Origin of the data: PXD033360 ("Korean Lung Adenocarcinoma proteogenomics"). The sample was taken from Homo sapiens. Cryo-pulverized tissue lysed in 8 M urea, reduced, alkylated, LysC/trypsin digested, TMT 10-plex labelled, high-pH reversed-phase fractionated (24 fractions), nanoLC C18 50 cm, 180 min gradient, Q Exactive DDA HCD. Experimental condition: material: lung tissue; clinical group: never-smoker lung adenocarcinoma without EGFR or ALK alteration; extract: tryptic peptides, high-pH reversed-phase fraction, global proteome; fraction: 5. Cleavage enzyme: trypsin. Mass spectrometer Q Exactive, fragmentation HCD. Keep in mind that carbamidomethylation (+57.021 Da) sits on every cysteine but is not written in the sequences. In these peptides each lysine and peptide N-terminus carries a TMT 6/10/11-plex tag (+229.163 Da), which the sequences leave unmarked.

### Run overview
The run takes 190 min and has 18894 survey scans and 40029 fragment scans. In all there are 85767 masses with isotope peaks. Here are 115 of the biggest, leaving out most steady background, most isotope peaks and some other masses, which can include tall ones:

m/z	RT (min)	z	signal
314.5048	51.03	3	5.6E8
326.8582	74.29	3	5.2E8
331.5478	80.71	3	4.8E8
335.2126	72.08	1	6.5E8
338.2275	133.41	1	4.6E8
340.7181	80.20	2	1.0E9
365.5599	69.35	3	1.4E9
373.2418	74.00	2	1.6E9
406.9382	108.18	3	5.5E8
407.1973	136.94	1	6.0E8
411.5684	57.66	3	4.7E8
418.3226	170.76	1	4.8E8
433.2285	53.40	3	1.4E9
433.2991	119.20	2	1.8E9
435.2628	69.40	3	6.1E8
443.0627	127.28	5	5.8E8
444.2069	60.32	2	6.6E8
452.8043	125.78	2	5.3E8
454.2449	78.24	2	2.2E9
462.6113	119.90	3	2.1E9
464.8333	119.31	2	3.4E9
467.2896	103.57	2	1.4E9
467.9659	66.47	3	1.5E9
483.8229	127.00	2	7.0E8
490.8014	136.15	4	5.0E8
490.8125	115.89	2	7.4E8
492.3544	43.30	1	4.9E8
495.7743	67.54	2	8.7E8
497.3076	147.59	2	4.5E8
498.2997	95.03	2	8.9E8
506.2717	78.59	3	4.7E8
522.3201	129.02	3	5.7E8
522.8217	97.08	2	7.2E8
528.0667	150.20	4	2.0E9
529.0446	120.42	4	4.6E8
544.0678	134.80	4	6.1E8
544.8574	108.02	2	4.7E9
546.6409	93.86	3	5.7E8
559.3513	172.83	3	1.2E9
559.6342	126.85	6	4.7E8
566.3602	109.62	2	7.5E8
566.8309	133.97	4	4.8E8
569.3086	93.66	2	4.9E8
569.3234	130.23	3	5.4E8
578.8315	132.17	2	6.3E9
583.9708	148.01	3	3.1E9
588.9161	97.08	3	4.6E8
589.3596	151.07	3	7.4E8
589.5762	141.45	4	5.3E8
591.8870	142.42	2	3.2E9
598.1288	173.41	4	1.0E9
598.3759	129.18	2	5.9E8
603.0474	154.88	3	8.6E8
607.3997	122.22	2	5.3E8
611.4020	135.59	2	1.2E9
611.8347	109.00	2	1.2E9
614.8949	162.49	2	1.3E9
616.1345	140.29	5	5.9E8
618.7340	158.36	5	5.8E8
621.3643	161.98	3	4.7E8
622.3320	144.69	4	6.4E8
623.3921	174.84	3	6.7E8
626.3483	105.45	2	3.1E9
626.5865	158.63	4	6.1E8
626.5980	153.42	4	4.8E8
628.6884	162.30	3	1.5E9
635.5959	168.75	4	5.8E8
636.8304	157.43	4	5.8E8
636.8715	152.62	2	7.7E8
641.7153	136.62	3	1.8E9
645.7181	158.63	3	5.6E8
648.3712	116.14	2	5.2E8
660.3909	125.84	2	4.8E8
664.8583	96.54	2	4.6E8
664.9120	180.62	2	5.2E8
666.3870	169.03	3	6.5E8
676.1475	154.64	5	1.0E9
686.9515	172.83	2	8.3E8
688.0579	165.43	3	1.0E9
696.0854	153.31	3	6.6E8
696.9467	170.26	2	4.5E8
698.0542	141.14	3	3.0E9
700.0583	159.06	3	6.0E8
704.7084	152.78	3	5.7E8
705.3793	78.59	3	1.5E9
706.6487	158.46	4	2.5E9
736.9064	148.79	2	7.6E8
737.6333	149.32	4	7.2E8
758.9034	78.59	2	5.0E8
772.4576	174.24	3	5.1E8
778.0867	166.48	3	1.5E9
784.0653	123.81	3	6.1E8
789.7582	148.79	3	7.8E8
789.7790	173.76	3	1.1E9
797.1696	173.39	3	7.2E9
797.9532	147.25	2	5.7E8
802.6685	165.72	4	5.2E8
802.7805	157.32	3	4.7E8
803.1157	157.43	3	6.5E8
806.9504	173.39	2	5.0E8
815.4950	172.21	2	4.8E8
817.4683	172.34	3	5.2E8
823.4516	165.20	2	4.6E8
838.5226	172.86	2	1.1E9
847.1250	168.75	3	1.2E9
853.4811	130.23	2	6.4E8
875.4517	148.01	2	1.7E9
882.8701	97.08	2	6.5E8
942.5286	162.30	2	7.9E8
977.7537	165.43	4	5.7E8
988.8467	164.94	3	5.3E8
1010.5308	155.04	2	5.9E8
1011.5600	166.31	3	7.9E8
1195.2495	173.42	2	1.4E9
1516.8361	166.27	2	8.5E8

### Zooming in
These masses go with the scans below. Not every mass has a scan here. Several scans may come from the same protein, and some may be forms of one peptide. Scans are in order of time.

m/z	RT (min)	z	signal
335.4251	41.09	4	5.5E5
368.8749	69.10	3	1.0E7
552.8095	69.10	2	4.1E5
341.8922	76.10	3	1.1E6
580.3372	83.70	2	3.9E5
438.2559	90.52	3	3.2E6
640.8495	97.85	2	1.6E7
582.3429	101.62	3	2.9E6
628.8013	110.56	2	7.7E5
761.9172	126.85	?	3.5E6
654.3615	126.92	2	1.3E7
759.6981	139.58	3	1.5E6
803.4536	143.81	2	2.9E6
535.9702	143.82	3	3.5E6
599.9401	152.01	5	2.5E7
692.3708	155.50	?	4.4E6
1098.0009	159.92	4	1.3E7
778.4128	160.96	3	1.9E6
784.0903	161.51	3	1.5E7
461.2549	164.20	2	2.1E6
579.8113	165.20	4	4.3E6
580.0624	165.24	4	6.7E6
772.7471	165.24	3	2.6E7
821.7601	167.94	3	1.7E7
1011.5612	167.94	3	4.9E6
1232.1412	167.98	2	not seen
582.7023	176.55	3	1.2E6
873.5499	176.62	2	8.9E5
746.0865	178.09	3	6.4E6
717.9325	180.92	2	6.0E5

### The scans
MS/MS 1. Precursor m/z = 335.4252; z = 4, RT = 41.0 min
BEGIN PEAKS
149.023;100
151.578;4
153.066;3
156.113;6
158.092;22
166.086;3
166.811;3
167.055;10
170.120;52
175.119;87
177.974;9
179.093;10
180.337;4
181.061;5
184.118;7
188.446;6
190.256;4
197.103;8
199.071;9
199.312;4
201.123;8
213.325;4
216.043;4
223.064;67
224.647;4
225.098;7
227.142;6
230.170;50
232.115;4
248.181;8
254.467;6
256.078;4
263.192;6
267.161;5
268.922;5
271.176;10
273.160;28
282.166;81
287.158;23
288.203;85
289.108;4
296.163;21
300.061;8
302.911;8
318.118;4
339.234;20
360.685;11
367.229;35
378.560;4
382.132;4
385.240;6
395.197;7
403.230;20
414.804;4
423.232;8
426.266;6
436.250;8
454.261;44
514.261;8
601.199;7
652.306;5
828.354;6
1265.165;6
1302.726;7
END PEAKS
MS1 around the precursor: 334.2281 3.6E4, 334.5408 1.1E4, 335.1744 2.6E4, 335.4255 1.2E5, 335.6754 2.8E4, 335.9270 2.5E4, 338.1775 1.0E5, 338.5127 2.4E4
Top candidate: HSHESQDLR as its M+1 isotope, probability 0.99
Source protein: Histidine-rich glycoprotein (HRG, P04196)
Interpreted peaks: 158.092 is y1-17, 175.119 is y1, 184.118 is b1^2, 197.103 is internal-SH-28, 225.098 is internal-SH, 230.170 is intact tag, 271.176 is y2-17, 287.158 is b3-18^2, 288.203 is y2, 296.163 is b3^2, 339.234 is a1, 360.685 is b4^2, 367.229 is b1, 395.197 is b5-18^2, 403.230 is y3, 426.266 is a2, 436.250 is b2-18, 454.261 is b2, 514.261 is y4-17

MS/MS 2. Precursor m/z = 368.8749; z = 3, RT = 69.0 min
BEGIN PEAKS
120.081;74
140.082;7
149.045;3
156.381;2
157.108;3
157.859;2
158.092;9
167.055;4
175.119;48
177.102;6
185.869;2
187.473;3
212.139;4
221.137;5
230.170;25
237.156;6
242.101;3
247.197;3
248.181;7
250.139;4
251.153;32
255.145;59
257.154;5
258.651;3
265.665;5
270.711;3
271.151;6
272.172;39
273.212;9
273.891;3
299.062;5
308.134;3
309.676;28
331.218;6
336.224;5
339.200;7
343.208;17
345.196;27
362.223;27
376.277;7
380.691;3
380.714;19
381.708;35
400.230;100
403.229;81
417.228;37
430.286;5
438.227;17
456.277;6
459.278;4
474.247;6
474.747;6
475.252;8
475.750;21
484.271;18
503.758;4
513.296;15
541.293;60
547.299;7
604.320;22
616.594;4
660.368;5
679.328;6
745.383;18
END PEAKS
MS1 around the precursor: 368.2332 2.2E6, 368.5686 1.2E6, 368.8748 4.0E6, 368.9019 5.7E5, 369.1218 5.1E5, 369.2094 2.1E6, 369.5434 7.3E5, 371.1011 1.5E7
Top candidate: DRGFGAPR, probability 0.99
Source protein: Probable ATP-dependent RNA helicase DDX5 (DDX5, P17844)
Interpreted peaks: 120.081 is imm F, 157.108 is y1-18, 158.092 is y1-17, 175.119 is y1, 230.170 is intact tag, 251.153 is b2^2, 255.145 is y2-17, 271.151 is b3-17^2, 272.172 is y2, 343.208 is y3, 345.196 is b1, 380.714 is y7^2, 381.708 is b5^2, 400.230 is y4, 417.228 is b6^2, 484.271 is b2-17, 541.293 is b3-17, 547.299 is y5, 604.320 is y6, 745.383 is b5-17

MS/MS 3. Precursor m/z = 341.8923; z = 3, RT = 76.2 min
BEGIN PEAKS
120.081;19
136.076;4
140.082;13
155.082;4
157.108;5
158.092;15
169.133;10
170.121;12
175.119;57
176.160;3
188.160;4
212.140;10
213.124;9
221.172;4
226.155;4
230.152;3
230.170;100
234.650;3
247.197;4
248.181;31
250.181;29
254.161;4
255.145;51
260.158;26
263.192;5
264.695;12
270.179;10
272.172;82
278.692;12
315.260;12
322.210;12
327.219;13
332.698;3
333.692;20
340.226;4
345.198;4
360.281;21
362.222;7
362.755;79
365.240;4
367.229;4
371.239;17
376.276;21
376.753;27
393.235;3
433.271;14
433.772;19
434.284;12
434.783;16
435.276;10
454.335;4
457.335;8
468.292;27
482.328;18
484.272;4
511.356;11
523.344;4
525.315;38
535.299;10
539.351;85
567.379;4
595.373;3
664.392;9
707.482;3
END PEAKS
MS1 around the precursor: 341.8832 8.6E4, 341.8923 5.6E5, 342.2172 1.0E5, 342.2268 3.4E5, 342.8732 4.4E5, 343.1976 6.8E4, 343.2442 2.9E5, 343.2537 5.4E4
Top candidate: LRGPVPR, probability 0.99
Source protein: Inter-alpha-trypsin inhibitor heavy chain H5 (ITIH5, Q86UX2)
Interpreted peaks: 155.082 is internal-GP, 157.108 is y1-18, 158.092 is y1-17, 175.119 is y1, 230.170 is intact tag, 234.650 is y4^2, 250.181 is b2^2, 254.161 is y2-18, 255.145 is y2-17, 270.179 is b3-17^2, 272.172 is y2, 278.692 is b3^2, 315.260 is a1, 327.219 is b4^2, 332.698 is y6-17^2, 371.239 is y3, 376.753 is b5^2, 468.292 is y4, 482.328 is b2-17, 525.315 is y5, 539.351 is b3-17, 664.392 is y6-17

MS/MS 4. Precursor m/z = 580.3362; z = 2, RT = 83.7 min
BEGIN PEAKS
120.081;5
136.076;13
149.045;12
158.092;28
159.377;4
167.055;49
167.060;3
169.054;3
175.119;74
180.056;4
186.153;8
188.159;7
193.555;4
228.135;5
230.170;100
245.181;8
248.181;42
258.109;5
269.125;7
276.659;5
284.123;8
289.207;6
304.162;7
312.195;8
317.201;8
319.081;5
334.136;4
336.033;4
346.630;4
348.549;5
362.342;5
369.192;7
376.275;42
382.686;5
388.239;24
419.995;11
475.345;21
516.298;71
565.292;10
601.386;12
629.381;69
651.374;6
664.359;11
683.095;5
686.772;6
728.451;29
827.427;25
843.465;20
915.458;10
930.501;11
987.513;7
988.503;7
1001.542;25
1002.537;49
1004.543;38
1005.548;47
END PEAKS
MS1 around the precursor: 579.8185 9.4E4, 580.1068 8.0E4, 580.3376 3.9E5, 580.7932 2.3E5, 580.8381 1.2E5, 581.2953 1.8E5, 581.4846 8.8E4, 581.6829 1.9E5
Top candidate: SAQLVQER, probability 0.99
Source protein: Trinucleotide repeat-containing gene 18 protein (TNRC18, O15417)
Interpreted peaks: 158.092 is y1-17, 175.119 is y1, 230.170 is intact tag, 289.207 is a1, 304.162 is y2, 317.201 is b1, 388.239 is b2, 516.298 is b3, 601.386 is a4, 629.381 is b4, 728.451 is b5, 843.465 is y7

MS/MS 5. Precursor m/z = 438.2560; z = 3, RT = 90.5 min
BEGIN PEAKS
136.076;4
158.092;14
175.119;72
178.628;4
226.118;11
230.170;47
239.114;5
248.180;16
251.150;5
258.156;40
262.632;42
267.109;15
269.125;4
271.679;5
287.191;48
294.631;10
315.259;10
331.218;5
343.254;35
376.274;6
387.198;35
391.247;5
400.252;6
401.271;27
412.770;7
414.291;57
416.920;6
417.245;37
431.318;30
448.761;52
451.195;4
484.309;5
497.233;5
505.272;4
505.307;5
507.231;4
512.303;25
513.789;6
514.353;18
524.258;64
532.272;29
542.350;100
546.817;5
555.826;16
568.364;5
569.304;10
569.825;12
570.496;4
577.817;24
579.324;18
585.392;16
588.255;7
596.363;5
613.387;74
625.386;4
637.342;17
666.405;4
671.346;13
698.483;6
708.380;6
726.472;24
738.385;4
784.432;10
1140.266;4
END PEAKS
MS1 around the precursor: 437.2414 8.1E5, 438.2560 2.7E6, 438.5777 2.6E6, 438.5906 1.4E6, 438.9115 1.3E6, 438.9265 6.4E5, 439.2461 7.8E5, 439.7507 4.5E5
Top candidate: GPQIRDLER, probability 0.99
Source protein: Probable ATP-dependent RNA helicase DDX5 (DDX5, P17844) (or a close relative)
Interpreted peaks: 158.092 is y1-17, 175.119 is y1, 230.170 is intact tag, 287.191 is b1, 391.247 is b5^2, 417.245 is y3, 448.761 is b6^2, 484.309 is a3, 505.272 is y8-17^2, 505.307 is b7^2, 512.303 is b3, 513.789 is y8^2, 532.272 is y4, 569.825 is b8^2, 625.386 is b4, 671.346 is y5-17, 784.432 is y6-17

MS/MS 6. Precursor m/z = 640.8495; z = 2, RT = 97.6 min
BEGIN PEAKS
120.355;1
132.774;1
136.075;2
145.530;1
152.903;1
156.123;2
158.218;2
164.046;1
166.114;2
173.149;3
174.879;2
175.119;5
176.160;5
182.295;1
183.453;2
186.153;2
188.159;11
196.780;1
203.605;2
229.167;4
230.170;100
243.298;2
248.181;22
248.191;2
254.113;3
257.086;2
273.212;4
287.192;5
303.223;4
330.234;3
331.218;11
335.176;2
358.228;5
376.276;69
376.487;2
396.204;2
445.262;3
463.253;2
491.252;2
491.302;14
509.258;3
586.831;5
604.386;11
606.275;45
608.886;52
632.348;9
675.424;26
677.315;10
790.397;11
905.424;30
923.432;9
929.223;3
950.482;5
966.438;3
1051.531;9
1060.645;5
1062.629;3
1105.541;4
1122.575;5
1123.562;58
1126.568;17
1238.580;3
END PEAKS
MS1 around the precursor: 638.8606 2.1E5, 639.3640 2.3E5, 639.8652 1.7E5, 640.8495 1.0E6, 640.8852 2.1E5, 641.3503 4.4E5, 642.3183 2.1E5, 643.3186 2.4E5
Top candidate: TCDALDK, probability 0.99
Source protein: Polypeptide N-acetylgalactosaminyltransferase 4 (GALNT4, Q8N4A0)
Interpreted peaks: 230.170 is intact tag, 303.223 is a1, 331.218 is b1, 376.276 is y1, 463.253 is a2, 491.252 is b2, 491.302 is y2, 604.386 is y3, 606.275 is b3, 675.424 is y4, 677.315 is b4, 790.397 is b5, 905.424 is b6, 950.482 is y6

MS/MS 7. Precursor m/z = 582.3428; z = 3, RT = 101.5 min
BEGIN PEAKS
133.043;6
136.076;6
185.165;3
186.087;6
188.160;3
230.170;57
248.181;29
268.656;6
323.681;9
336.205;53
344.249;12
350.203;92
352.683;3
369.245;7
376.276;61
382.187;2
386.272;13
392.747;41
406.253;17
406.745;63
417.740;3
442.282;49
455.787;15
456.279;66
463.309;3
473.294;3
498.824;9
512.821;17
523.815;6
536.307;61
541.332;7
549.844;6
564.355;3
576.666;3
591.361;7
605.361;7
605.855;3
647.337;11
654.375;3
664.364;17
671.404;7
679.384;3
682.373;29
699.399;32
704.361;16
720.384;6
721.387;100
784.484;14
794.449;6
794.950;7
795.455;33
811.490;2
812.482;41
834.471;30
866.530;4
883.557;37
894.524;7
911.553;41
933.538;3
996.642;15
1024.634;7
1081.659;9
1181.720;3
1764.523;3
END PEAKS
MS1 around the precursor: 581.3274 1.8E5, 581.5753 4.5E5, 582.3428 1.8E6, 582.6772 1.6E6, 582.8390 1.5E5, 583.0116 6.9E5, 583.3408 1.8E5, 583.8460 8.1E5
Top candidate: RPSEIVIGQCK, probability 0.99
Source protein: Histidine-rich glycoprotein (HRG, P04196)
Interpreted peaks: 133.043 is imm C(cam), 186.087 is internal-GQ, 230.170 is intact tag, 268.656 is y2^2, 350.203 is b4^2, 352.683 is y4-17^2, 376.276 is y1, 386.272 is b1, 406.745 is b5^2, 417.740 is y5^2, 456.279 is b6^2, 512.821 is b7^2, 523.815 is y7^2, 536.307 is y2, 541.332 is b8^2, 576.666 is prec-17^3, 605.361 is b9^2, 647.337 is y3-17, 664.364 is y3, 671.404 is a4, 682.373 is b4-17, 699.399 is b4, 704.361 is y4-17, 721.387 is y4, 784.484 is a5, 795.455 is b5-17, 812.482 is b5, 834.471 is y5, 883.557 is a6, 894.524 is b6-17, 911.553 is b6, 933.538 is y6, 996.642 is a7, 1024.634 is b7, 1081.659 is b8

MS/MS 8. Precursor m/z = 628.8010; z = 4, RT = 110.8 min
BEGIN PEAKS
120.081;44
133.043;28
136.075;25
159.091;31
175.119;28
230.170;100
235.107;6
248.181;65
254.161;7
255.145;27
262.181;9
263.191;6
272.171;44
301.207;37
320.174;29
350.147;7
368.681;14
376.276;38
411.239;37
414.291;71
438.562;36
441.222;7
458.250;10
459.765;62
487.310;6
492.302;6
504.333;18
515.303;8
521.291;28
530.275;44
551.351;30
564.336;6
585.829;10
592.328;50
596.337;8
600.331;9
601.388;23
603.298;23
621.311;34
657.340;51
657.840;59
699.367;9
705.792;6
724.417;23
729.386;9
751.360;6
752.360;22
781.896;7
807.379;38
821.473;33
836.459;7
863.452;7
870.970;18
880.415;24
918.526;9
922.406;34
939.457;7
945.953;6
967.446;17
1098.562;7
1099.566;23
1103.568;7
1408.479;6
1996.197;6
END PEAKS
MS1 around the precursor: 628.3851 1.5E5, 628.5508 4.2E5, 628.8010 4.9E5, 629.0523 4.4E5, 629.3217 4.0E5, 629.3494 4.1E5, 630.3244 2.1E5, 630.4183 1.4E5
Top candidate: AIHCPRPHDFEN[Deamidated]GEYWPR as its M+1 isotope, probability 0.90
Source protein: Complement factor B (CFB, P00751)
Interpreted peaks: 120.081 is imm F, 133.043 is imm C(cam), 136.075 is imm Y, 159.091 is imm W, 175.119 is y1, 230.170 is intact tag, 254.161 is y2-18, 255.145 is y2-17, 272.171 is y2, 301.207 is b1, 350.147 is internal-PHD, 414.291 is b2, 438.562 is b9^3, 441.222 is y3-17, 458.250 is y3, 551.351 is b3, 603.298 is internal-PRPHD, 621.311 is y4, 657.340 is b9^2, 657.840 is b9^2 M+1, 807.379 is y6, 922.406 is y7

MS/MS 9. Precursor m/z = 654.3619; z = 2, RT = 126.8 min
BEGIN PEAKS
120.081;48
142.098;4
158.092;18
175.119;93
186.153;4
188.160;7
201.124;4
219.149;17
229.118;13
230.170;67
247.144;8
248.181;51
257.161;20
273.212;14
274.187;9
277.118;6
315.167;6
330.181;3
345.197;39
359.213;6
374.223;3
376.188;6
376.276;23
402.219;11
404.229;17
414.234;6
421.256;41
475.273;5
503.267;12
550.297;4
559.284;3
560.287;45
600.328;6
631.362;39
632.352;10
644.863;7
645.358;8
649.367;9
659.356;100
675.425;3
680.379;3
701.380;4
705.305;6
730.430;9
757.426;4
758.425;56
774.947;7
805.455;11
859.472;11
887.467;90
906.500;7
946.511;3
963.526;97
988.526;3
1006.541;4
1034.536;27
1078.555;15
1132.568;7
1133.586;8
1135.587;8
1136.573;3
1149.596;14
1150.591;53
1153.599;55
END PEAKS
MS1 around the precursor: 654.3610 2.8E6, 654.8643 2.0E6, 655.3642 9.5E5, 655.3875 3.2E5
Top candidate: DGTGVVEFVR, probability 0.99
Source protein: Serine/arginine-rich splicing factor 1 (SRSF1, Q07955)
Interpreted peaks: 120.081 is imm F, 158.092 is y1-17, 175.119 is y1, 201.124 is internal-VE-28, 219.149 is internal-FV-28, 229.118 is internal-VE, 230.170 is intact tag, 247.144 is internal-FV, 257.161 is y2-17, 274.187 is y2, 277.118 is internal-EF, 315.167 is internal-GTGV, 345.197 is b1, 374.223 is a2, 376.188 is internal-VEF, 402.219 is b2, 404.229 is y3-17, 421.256 is y3, 475.273 is a3, 503.267 is b3, 550.297 is y4, 560.287 is b4, 631.362 is y5-18, 645.358 is prec-18^2, 649.367 is y5, 659.356 is b5, 730.430 is y6-18, 758.425 is b6, 805.455 is y7, 859.472 is a7, 887.467 is b7, 906.500 is y8, 963.526 is y9, 1006.541 is a8, 1034.536 is b8

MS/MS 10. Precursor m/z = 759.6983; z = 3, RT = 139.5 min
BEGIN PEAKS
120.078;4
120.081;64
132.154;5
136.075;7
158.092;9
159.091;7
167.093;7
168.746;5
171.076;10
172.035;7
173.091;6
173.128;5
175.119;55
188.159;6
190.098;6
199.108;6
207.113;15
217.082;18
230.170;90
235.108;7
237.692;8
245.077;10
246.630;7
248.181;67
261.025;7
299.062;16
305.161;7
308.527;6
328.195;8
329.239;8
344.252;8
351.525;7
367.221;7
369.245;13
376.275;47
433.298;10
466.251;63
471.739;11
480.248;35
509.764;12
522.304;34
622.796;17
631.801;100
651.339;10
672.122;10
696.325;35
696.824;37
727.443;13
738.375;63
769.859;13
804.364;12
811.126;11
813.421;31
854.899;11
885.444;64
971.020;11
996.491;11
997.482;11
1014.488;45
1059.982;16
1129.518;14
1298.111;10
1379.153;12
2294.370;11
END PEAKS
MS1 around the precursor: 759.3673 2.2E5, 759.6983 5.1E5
Top candidate: RWSGNESTDEFSELSFR as its M+1 isotope, probability 0.99
Source protein: Leucine-rich repeat and calponin homology domain-containing protein 4 (LRCH4, O75427)
Interpreted peaks: 120.081 is imm F, 158.092 is y1-17, 159.091 is imm W, 175.119 is y1, 207.113 is internal-FS-28, 217.082 is internal-ES, 230.170 is intact tag, 235.108 is internal-FS, 245.077 is internal-DE, 305.161 is y2-17, 471.739 is b6-17^2, 480.248 is b6^2, 522.304 is y4, 622.796 is b9-18^2, 631.801 is b9^2, 651.339 is y5, 696.325 is b10^2, 696.824 is b10^2 M+1, 738.375 is y6, 769.859 is b11^2, 804.364 is b12-18^2, 813.421 is b5-17, 885.444 is y7, 1014.488 is y8, 1129.518 is y9

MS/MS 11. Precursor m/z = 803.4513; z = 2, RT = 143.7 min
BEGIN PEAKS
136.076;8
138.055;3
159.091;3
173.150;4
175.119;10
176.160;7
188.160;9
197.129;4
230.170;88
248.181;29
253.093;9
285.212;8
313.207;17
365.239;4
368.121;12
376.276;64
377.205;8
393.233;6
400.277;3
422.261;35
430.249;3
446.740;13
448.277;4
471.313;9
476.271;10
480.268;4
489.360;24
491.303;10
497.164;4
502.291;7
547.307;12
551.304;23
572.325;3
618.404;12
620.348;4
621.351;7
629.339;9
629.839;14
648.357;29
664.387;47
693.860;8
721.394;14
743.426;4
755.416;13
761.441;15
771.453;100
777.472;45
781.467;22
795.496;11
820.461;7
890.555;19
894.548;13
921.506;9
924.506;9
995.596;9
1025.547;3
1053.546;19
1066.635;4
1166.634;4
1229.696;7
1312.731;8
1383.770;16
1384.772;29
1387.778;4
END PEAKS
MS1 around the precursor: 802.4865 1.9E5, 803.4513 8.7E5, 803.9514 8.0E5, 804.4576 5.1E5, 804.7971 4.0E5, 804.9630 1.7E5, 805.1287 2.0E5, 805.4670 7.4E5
Top candidate: M[Oxidation]YATIYELK, probability 0.99
Source protein: Neutrophil gelatinase-associated lipocalin (LCN2, P80188)
Interpreted peaks: 136.076 is imm Y, 230.170 is intact tag, 376.276 is y1, 377.205 is b1, 476.271 is b2-64, 489.360 is y2, 547.307 is b3-64, 618.404 is y3, 648.357 is b4-64, 761.441 is b5-64, 771.453 is prec-64^2, 781.467 is y4, 894.548 is y5, 924.506 is b6-64, 995.596 is y6, 1053.546 is b7-64, 1066.635 is y7, 1166.634 is b8-64, 1229.696 is y8

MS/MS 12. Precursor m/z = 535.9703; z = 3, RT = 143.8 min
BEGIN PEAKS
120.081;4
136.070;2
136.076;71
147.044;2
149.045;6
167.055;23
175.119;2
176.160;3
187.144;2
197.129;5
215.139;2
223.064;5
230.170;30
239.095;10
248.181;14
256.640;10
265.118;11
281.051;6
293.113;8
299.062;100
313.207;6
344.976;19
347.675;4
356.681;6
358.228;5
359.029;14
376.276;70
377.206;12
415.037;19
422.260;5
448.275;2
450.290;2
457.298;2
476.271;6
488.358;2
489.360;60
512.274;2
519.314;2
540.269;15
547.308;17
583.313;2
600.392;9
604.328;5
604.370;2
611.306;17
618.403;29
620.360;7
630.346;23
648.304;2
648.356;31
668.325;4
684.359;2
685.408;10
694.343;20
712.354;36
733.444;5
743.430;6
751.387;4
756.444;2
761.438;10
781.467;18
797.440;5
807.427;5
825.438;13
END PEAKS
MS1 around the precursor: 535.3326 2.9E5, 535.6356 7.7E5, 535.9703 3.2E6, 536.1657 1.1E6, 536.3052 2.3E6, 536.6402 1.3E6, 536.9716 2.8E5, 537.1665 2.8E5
The same neutral mass as scan 11, in a different charge state and at about the same time. Recurring here: scan 11's b1, y1, y2, y3 and y4.
Top candidate: M[Oxidation]YATIYELK, probability 0.99
Source protein: Neutrophil gelatinase-associated lipocalin (LCN2, P80188)
Interpreted peaks: 136.076 is imm Y, 187.144 is internal-TI-28, 197.129 is internal-TI-18, 215.139 is internal-TI, 230.170 is intact tag, 265.118 is internal-YE-28, 293.113 is internal-YE, 376.276 is y1, 377.206 is b1, 476.271 is b2-64, 489.360 is y2, 512.274 is a2, 540.269 is b2, 547.308 is b3-64, 583.313 is a3, 600.392 is y3-18, 611.306 is b3, 618.403 is y3, 648.356 is b4-64, 684.359 is a4, 694.343 is b4-18, 712.354 is b4, 761.438 is b5-64, 781.467 is y4, 797.440 is a5, 807.427 is b5-18, 825.438 is b5

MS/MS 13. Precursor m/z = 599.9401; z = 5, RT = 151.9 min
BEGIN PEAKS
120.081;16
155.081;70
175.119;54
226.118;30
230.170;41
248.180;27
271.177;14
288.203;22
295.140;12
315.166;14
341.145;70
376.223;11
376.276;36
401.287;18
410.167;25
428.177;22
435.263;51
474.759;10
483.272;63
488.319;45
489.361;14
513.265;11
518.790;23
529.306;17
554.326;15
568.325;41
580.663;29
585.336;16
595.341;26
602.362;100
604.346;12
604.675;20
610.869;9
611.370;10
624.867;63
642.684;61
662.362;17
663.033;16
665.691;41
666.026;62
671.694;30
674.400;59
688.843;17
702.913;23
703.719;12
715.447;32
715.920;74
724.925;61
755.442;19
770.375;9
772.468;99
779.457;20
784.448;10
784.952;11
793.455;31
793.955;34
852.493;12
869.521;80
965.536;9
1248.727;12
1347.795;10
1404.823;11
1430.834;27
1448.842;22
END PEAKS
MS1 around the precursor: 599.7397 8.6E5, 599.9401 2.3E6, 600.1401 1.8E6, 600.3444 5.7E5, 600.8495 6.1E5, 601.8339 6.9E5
Top candidate: HLDRVDAVLVTHPGADSLPGLNSLLR as its M+1 isotope, probability 0.99
Source protein: Microtubule-associated protein 1S (MAP1S, Q66K74)
Interpreted peaks: 155.081 is internal-PG, 175.119 is y1, 226.118 is internal-PGA, 230.170 is intact tag, 271.177 is y2-17, 288.203 is y2, 315.166 is internal-LNS, 341.145 is internal-PGAD, 376.223 is b4^2, 401.287 is y3, 428.177 is internal-PGADS, 435.263 is y8^2, 474.759 is b6-17^2, 483.272 is b6^2, 488.319 is y4, 518.790 is b7^2, 529.306 is b12^3, 568.325 is b8^2, 580.663 is b14^3, 585.336 is y5-17, 595.341 is b3, 602.362 is y5, 604.346 is b15^3, 604.675 is b15^3 M+1, 624.867 is b9^2, 642.684 is b16^3, 671.694 is b17^3, 674.400 is b10^2, 715.447 is y6, 715.920 is b11-18^2, 724.925 is b11^2, 755.442 is y7-17, 772.468 is y7, 784.448 is b12-18^2, 784.952 is b12-18^2 M+1, 793.455 is b12^2, 793.955 is b12^2 M+1, 852.493 is y8-17, 869.521 is y8, 965.536 is b6, 1248.727 is b9, 1347.795 is b10, 1430.834 is b11-18, 1448.842 is b11

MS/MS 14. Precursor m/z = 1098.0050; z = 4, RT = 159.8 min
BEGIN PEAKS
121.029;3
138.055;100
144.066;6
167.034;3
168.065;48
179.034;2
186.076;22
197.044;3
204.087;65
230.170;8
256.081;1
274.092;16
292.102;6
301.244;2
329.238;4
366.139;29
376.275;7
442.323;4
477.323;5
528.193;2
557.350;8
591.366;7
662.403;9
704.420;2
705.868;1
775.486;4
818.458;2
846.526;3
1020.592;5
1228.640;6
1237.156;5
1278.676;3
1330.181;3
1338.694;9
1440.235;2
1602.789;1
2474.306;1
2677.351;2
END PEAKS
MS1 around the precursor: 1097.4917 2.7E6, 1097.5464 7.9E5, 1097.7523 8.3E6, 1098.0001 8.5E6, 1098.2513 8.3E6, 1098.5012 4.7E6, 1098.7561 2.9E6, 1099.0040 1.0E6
Top candidate: VIDFN[Glycan:HexNAc4Hex5NeuAc1]CTTSSVSSALANTK as its M+2 isotope, probability 0.90
Source protein: Histidine-rich glycoprotein (HRG, P04196)
Interpreted peaks: 138.055 is oxonium HexNAc fragment, 144.066 is oxonium HexNAc fragment, 168.065 is oxonium HexNAc-2H2O, 186.076 is oxonium HexNAc-H2O, 204.087 is oxonium HexNAc, 230.170 is intact tag, 274.092 is oxonium NeuAc-H2O, 292.102 is oxonium NeuAc, 301.244 is a1, 329.238 is b1, 366.139 is oxonium HexHexNAc, 376.275 is y1, 442.323 is b2, 477.323 is y2, 528.193 is oxonium Hex2HexNAc, 557.350 is b3, 591.366 is y3, 662.403 is y4, 704.420 is b4, 775.486 is y5, 818.458 is b5, 846.526 is y6, 1020.592 is y8, 1237.156 is Y0^2, 1338.694 is Y1^2, 1440.235 is Y2^2

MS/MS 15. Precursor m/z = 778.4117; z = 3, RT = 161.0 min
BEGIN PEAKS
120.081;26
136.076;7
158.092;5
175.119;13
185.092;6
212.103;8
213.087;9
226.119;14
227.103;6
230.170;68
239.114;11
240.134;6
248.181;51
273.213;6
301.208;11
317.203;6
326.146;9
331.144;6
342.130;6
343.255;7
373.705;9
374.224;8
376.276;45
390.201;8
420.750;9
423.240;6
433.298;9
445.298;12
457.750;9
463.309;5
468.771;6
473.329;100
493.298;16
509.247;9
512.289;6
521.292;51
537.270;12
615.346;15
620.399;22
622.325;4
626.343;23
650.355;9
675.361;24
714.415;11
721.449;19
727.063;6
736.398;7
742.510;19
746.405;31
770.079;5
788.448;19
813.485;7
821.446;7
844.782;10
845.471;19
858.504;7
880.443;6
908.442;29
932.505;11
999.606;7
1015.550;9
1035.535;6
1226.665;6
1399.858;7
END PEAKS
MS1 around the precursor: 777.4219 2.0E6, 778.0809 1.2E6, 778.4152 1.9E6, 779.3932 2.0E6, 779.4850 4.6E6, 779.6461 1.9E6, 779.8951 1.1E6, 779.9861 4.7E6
Top candidate: SGFPQVSM[Oxidation]FFTHTFPK as its M+1 isotope, probability 0.99
Source protein: Histidine-rich glycoprotein (HRG, P04196)
Interpreted peaks: 120.081 is imm F, 230.170 is intact tag, 317.203 is b1, 374.224 is b2, 376.276 is y1, 420.750 is y5-18^2, 473.329 is y2, 493.298 is a3, 521.292 is b3, 620.399 is y3, 721.449 is y4, 746.405 is b5, 845.471 is b6, 858.504 is y5, 932.505 is b7

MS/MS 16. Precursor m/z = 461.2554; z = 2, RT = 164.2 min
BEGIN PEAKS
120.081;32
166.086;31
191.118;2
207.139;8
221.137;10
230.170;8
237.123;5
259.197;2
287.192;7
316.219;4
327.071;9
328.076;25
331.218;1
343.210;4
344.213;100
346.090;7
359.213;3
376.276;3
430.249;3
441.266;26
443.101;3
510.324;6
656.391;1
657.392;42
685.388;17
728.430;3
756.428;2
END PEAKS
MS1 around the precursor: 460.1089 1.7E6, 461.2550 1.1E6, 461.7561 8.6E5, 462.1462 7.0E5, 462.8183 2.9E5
Top candidate: GGPPFAF, probability 0.95
Source protein: Serine/arginine-rich splicing factor 1 (SRSF1, Q07955)
Interpreted peaks: 120.081 is imm F, 166.086 is y1, 230.170 is intact tag, 237.123 is y2, 259.197 is a1, 287.192 is b1, 316.219 is a2, 344.213 is b2, 441.266 is b3, 657.392 is a5, 685.388 is b5, 728.430 is a6, 756.428 is b6

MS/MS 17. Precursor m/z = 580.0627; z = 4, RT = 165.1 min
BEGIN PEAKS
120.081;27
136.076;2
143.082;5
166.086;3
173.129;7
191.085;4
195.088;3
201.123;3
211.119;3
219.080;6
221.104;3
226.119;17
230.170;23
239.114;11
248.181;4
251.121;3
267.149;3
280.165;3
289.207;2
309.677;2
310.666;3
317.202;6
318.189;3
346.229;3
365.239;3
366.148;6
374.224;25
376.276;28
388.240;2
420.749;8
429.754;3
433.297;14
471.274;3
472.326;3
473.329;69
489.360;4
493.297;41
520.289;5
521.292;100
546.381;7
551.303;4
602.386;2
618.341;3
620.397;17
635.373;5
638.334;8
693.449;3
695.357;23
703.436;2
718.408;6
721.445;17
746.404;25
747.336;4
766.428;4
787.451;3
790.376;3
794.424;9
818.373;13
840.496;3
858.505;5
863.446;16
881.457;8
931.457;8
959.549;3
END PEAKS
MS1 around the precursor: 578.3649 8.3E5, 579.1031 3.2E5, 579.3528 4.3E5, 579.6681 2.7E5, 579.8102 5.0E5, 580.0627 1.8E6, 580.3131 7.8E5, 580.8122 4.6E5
Top candidate: SGFPQVSMFFTHTFPK as its M+1 isotope, probability 0.99
Source protein: Histidine-rich glycoprotein (HRG, P04196)
Interpreted peaks: 120.081 is imm F, 191.085 is internal-SM-28, 211.119 is internal-TH-28, 219.080 is internal-SM, 221.104 is internal-TH-18, 226.119 is internal-PQ, 230.170 is intact tag, 239.114 is internal-TH, 289.207 is a1, 317.202 is b1, 346.229 is a2, 366.148 is internal-SMF, 374.224 is b2, 376.276 is y1, 420.749 is y5-18^2, 429.754 is y5^2, 471.274 is y6-18^2, 473.329 is y2, 493.297 is a3, 521.292 is b3, 602.386 is y3-18, 618.341 is b4, 620.397 is y3, 703.436 is y4-18, 718.408 is a5, 721.445 is y4, 746.404 is b5, 840.496 is y5-18, 858.505 is y5, 959.549 is y6

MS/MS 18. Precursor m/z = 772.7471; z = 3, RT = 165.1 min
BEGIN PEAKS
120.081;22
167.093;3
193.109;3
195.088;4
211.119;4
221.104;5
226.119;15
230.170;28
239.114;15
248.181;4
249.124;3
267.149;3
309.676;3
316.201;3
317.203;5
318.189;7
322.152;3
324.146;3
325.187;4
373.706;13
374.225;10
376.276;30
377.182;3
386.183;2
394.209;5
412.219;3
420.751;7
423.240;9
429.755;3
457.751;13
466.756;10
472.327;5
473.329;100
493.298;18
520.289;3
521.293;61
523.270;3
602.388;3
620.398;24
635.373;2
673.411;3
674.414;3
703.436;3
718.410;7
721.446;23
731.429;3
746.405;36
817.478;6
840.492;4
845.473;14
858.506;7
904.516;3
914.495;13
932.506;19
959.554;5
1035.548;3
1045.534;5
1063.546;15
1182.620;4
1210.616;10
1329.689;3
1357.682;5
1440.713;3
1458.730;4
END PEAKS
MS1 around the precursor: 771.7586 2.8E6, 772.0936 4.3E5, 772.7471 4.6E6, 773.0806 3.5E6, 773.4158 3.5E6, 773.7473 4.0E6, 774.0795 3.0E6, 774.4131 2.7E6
Top candidate: SGFPQVSMFFTHTFPK, probability 0.99
Source protein: Histidine-rich glycoprotein (HRG, P04196)
Interpreted peaks: 120.081 is imm F, 211.119 is internal-TH-28, 221.104 is internal-TH-18, 226.119 is internal-PQ, 230.170 is intact tag, 239.114 is internal-TH, 249.124 is internal-FT, 317.203 is b1, 325.187 is internal-PQV, 374.225 is b2, 376.276 is y1, 386.183 is internal-FTH, 412.219 is internal-PQVS, 420.751 is y5-18^2, 429.755 is y5^2, 473.329 is y2, 493.298 is a3, 521.293 is b3, 602.388 is y3-18, 620.398 is y3, 703.436 is y4-18, 718.410 is a5, 721.446 is y4, 746.405 is b5, 817.478 is a6, 840.492 is y5-18, 845.473 is b6, 858.506 is y5, 904.516 is a7, 914.495 is b7-18, 932.506 is b7, 959.554 is y6, 1035.548 is a8, 1045.534 is b8-18, 1063.546 is b8, 1182.620 is a9, 1210.616 is b9, 1329.689 is a10, 1357.682 is b10, 1440.713 is b11-18, 1458.730 is b11

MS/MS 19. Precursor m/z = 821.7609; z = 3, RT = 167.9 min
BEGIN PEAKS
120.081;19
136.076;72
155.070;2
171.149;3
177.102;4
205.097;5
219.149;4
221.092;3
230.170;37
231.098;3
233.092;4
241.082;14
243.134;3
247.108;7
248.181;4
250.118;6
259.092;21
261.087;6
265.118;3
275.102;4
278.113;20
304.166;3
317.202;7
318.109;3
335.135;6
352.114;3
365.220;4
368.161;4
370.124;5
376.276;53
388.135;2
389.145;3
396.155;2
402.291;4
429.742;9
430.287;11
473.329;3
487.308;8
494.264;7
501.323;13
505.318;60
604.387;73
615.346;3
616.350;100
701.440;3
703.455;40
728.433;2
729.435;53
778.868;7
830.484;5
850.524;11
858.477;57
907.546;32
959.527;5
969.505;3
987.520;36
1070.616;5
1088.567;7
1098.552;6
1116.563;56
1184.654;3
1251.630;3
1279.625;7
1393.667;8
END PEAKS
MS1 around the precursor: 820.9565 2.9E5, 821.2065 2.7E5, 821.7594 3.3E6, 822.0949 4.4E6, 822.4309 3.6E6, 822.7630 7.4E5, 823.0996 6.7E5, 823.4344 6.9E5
Top candidate: SLADIEEEYNYGFVVEK, probability 0.99
Source protein: Multivesicular body subunit 12A (MVB12A, Q96EY5)
Interpreted peaks: 120.081 is imm F, 136.076 is imm Y, 177.102 is internal-GF-28, 205.097 is internal-GF, 221.092 is internal-YG, 230.170 is intact tag, 231.098 is internal-EE-28, 241.082 is internal-EE-18, 243.134 is internal-IE, 250.118 is internal-YN-28, 259.092 is internal-EE, 278.113 is internal-YN, 304.166 is internal-GFV, 317.202 is b1, 335.135 is internal-NYG, 368.161 is internal-YGF, 370.124 is internal-EEE-18, 376.276 is y1, 388.135 is internal-EEE, 402.291 is a2, 430.287 is b2, 473.329 is a3, 487.308 is y2-18, 501.323 is b3, 505.318 is y2, 604.387 is y3, 616.350 is b4, 701.440 is a5, 703.455 is y4, 729.435 is b5, 830.484 is a6, 850.524 is y5, 858.477 is b6, 907.546 is y6, 959.527 is a7, 969.505 is b7-18, 987.520 is b7, 1070.616 is y7, 1088.567 is a8, 1098.552 is b8-18, 1116.563 is b8, 1184.654 is y8, 1251.630 is a9, 1279.625 is b9, 1393.667 is b10

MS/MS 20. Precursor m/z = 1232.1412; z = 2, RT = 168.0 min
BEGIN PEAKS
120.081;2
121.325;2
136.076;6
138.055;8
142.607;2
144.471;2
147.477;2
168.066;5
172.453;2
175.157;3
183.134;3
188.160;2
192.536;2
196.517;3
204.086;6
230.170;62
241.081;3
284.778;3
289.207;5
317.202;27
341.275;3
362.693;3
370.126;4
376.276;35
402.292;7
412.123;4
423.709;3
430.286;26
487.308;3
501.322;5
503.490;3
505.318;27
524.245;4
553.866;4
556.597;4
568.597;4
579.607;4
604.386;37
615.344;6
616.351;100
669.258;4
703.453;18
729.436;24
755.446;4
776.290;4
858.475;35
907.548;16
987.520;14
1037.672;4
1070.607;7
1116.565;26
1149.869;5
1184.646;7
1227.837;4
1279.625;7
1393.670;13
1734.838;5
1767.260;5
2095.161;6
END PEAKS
Same neutral mass as scan 19, at another charge and at about the same time. Shared peaks include that scan's b10, y1, y2, y3, y4, y6, y7 and y8.
Top candidate: SLADIEEEYNYGFVVEK, probability 0.99
Source protein: Multivesicular body subunit 12A (MVB12A, Q96EY5)
Interpreted peaks: 120.081 is imm F, 136.076 is imm Y, 230.170 is intact tag, 289.207 is a1, 317.202 is b1, 376.276 is y1, 402.292 is a2, 430.286 is b2, 487.308 is y2-18, 501.322 is b3, 505.318 is y2, 604.386 is y3, 616.351 is b4, 703.453 is y4, 729.436 is b5, 858.475 is b6, 907.548 is y6, 987.520 is b7, 1070.607 is y7, 1116.565 is b8, 1184.646 is y8, 1279.625 is b9, 1393.670 is b10, 1734.838 is y12

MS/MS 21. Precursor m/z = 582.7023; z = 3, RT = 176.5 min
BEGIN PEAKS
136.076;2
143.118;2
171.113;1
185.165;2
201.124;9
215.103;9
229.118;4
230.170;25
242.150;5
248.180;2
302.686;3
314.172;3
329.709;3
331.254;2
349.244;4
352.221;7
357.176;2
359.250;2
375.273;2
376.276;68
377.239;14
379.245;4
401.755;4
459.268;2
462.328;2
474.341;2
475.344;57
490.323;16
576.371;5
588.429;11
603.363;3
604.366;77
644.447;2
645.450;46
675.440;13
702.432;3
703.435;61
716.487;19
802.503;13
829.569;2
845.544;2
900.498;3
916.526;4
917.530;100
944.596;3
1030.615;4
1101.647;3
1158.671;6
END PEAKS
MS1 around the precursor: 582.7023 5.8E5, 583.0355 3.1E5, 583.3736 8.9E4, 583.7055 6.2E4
Top candidate: FLNVVDIAGLVK, probability 0.99
Source protein: Obg-like ATPase 1 (OLA1, Q9NTK5)
Interpreted peaks: 143.118 is internal-GL-28, 171.113 is internal-GL, 201.124 is internal-DI-28, 215.103 is internal-VD, 229.118 is internal-DI, 230.170 is intact tag, 242.150 is internal-IAG, 314.172 is internal-VVD, 349.244 is a1, 357.176 is internal-DIAG, 359.250 is y1-17, 376.276 is y1, 377.239 is b1, 462.328 is a2, 475.344 is y2, 490.323 is b2, 576.371 is a3, 588.429 is y3, 604.366 is b3, 645.450 is y4, 675.440 is a4, 703.435 is b4, 716.487 is y5, 802.503 is b5, 829.569 is y6, 900.498 is b6-17, 917.530 is b6, 944.596 is y7, 1030.615 is b7, 1101.647 is b8, 1158.671 is b9

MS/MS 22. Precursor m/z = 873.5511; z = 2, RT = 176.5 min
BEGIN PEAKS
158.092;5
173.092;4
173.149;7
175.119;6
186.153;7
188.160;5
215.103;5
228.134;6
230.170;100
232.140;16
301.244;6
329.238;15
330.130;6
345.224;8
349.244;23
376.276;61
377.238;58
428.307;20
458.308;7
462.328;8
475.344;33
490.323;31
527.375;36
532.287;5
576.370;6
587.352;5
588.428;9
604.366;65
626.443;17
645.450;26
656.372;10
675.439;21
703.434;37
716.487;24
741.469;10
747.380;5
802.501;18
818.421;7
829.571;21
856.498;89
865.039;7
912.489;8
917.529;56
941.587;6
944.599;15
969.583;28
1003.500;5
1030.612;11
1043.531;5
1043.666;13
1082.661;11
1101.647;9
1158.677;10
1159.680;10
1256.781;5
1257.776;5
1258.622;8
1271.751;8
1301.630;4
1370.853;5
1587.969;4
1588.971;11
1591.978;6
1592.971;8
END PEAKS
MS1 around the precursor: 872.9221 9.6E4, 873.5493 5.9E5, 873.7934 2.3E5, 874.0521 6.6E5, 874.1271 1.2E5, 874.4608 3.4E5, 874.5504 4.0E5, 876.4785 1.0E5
Same neutral mass as scan 21, in a different charge state and at about the same time. Shared peaks include that scan's b9, y1, y2, y3, y4, y5, y6 and y7.
Top candidate: FLNVVDIAGLVK, probability 0.99
Source protein: Obg-like ATPase 1 (OLA1, Q9NTK5)
Interpreted peaks: 215.103 is internal-VD, 228.134 is internal-LN, 230.170 is intact tag, 349.244 is a1, 376.276 is y1, 377.238 is b1, 462.328 is a2, 475.344 is y2, 490.323 is b2, 576.370 is a3, 588.428 is y3, 604.366 is b3, 645.450 is y4, 675.439 is a4, 703.434 is b4, 716.487 is y5, 802.501 is b5, 829.571 is y6, 865.039 is prec-17^2, 917.529 is b6, 944.599 is y7, 1030.612 is b7, 1043.666 is y8, 1101.647 is b8, 1158.677 is b9, 1159.680 is b9 M+1, 1256.781 is y10, 1257.776 is y10 M+1, 1271.751 is b10

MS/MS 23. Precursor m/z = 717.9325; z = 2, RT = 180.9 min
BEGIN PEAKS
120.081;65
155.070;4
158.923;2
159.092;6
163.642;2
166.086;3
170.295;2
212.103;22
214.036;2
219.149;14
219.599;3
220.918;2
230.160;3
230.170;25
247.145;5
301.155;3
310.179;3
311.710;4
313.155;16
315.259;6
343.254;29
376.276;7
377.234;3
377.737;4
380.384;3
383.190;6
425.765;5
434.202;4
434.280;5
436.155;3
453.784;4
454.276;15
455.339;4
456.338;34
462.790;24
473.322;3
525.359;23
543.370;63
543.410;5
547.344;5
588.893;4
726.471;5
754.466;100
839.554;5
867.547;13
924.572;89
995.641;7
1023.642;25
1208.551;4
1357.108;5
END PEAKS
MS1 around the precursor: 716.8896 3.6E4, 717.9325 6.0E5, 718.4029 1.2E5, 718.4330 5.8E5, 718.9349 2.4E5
Top candidate: LISPNLGVVFF, probability 0.99
Source protein: Microtubule-associated protein 1S (MAP1S, Q66K74)
Interpreted peaks: 120.081 is imm F, 166.086 is y1, 212.103 is internal-PN, 219.149 is internal-VF-28, 230.170 is intact tag, 247.145 is internal-VF, 313.155 is y2, 315.259 is a1, 343.254 is b1, 456.338 is b2, 525.359 is b3-18, 543.370 is b3, 726.471 is a5, 754.466 is b5, 839.554 is a6, 867.547 is b6, 924.572 is b7, 995.641 is a8, 1023.642 is b8

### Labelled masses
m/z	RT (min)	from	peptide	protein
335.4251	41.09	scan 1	HSHESQDLR as its M+1 isotope	HRG
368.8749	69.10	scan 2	DRGFGAPR	DDX5
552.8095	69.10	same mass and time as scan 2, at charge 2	DRGFGAPR	DDX5
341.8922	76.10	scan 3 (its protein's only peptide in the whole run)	LRGPVPR	ITIH5 (rests on one peptide)
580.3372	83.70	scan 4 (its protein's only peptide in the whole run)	SAQLVQER	TNRC18 (rests on one peptide)
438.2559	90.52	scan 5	GPQIRDLER	DDX5 (or a close relative)
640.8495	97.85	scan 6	TCDALDK	GALNT4
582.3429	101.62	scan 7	RPSEIVIGQCK	HRG
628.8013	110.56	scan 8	AIHCPRPHDFEN[Deamidated]GEYWPR as its M+1 isotope	CFB
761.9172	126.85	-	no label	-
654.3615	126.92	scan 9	DGTGVVEFVR	SRSF1
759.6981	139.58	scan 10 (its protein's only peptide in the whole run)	RWSGNESTDEFSELSFR as its M+1 isotope	LRCH4 (rests on one peptide)
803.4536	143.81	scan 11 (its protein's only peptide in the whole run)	M[Oxidation]YATIYELK	LCN2 (rests on one peptide)
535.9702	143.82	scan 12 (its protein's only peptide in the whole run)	M[Oxidation]YATIYELK	LCN2 (rests on one peptide)
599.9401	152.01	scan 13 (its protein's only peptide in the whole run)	HLDRVDAVLVTHPGADSLPGLNSLLR as its M+1 isotope	MAP1S (rests on one peptide)
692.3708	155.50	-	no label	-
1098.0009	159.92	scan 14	VIDFN[Glycan:HexNAc4Hex5NeuAc1]CTTSSVSSALANTK as its M+2 isotope	HRG
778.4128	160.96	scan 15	SGFPQVSM[Oxidation]FFTHTFPK as its M+1 isotope	HRG
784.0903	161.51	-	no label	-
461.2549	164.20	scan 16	GGPPFAF	SRSF1
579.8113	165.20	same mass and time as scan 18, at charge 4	SGFPQVSMFFTHTFPK	HRG
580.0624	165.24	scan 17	SGFPQVSMFFTHTFPK as its M+1 isotope	HRG
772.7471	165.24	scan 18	SGFPQVSMFFTHTFPK	HRG
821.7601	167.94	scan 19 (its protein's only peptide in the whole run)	SLADIEEEYNYGFVVEK	MVB12A (rests on one peptide)
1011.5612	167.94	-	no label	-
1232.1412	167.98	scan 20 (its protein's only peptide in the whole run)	SLADIEEEYNYGFVVEK	MVB12A (rests on one peptide)
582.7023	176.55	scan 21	FLNVVDIAGLVK	OLA1
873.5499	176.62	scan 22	FLNVVDIAGLVK	OLA1
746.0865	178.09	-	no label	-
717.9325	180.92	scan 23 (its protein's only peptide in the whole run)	LISPNLGVVFF	MAP1S (rests on one peptide)

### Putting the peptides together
- Scans 1, 7, 14, 15, 17 and 18: 4 peptides of Histidine-rich glycoprotein (HRG, P04196). These scans cover residues 96-106, 112-139 and 510-525 of its 525 residues.
- Scans 2 and 5: 2 peptides of Probable ATP-dependent RNA helicase DDX5 (DDX5, P17844). These scans cover residues 13-20 and 208-216 of its 614 residues. 1 of the peptides could also come from a close relative.
- Scans 9 and 16: 2 peptides of Serine/arginine-rich splicing factor 1 (SRSF1, Q07955). These scans cover residues 52-58 and 155-164 of its 248 residues.
- Scans 13 and 23: 2 peptides of Microtubule-associated protein 1S (MAP1S, Q66K74). These scans cover residues 281-306 and 329-339 of its 1059 residues.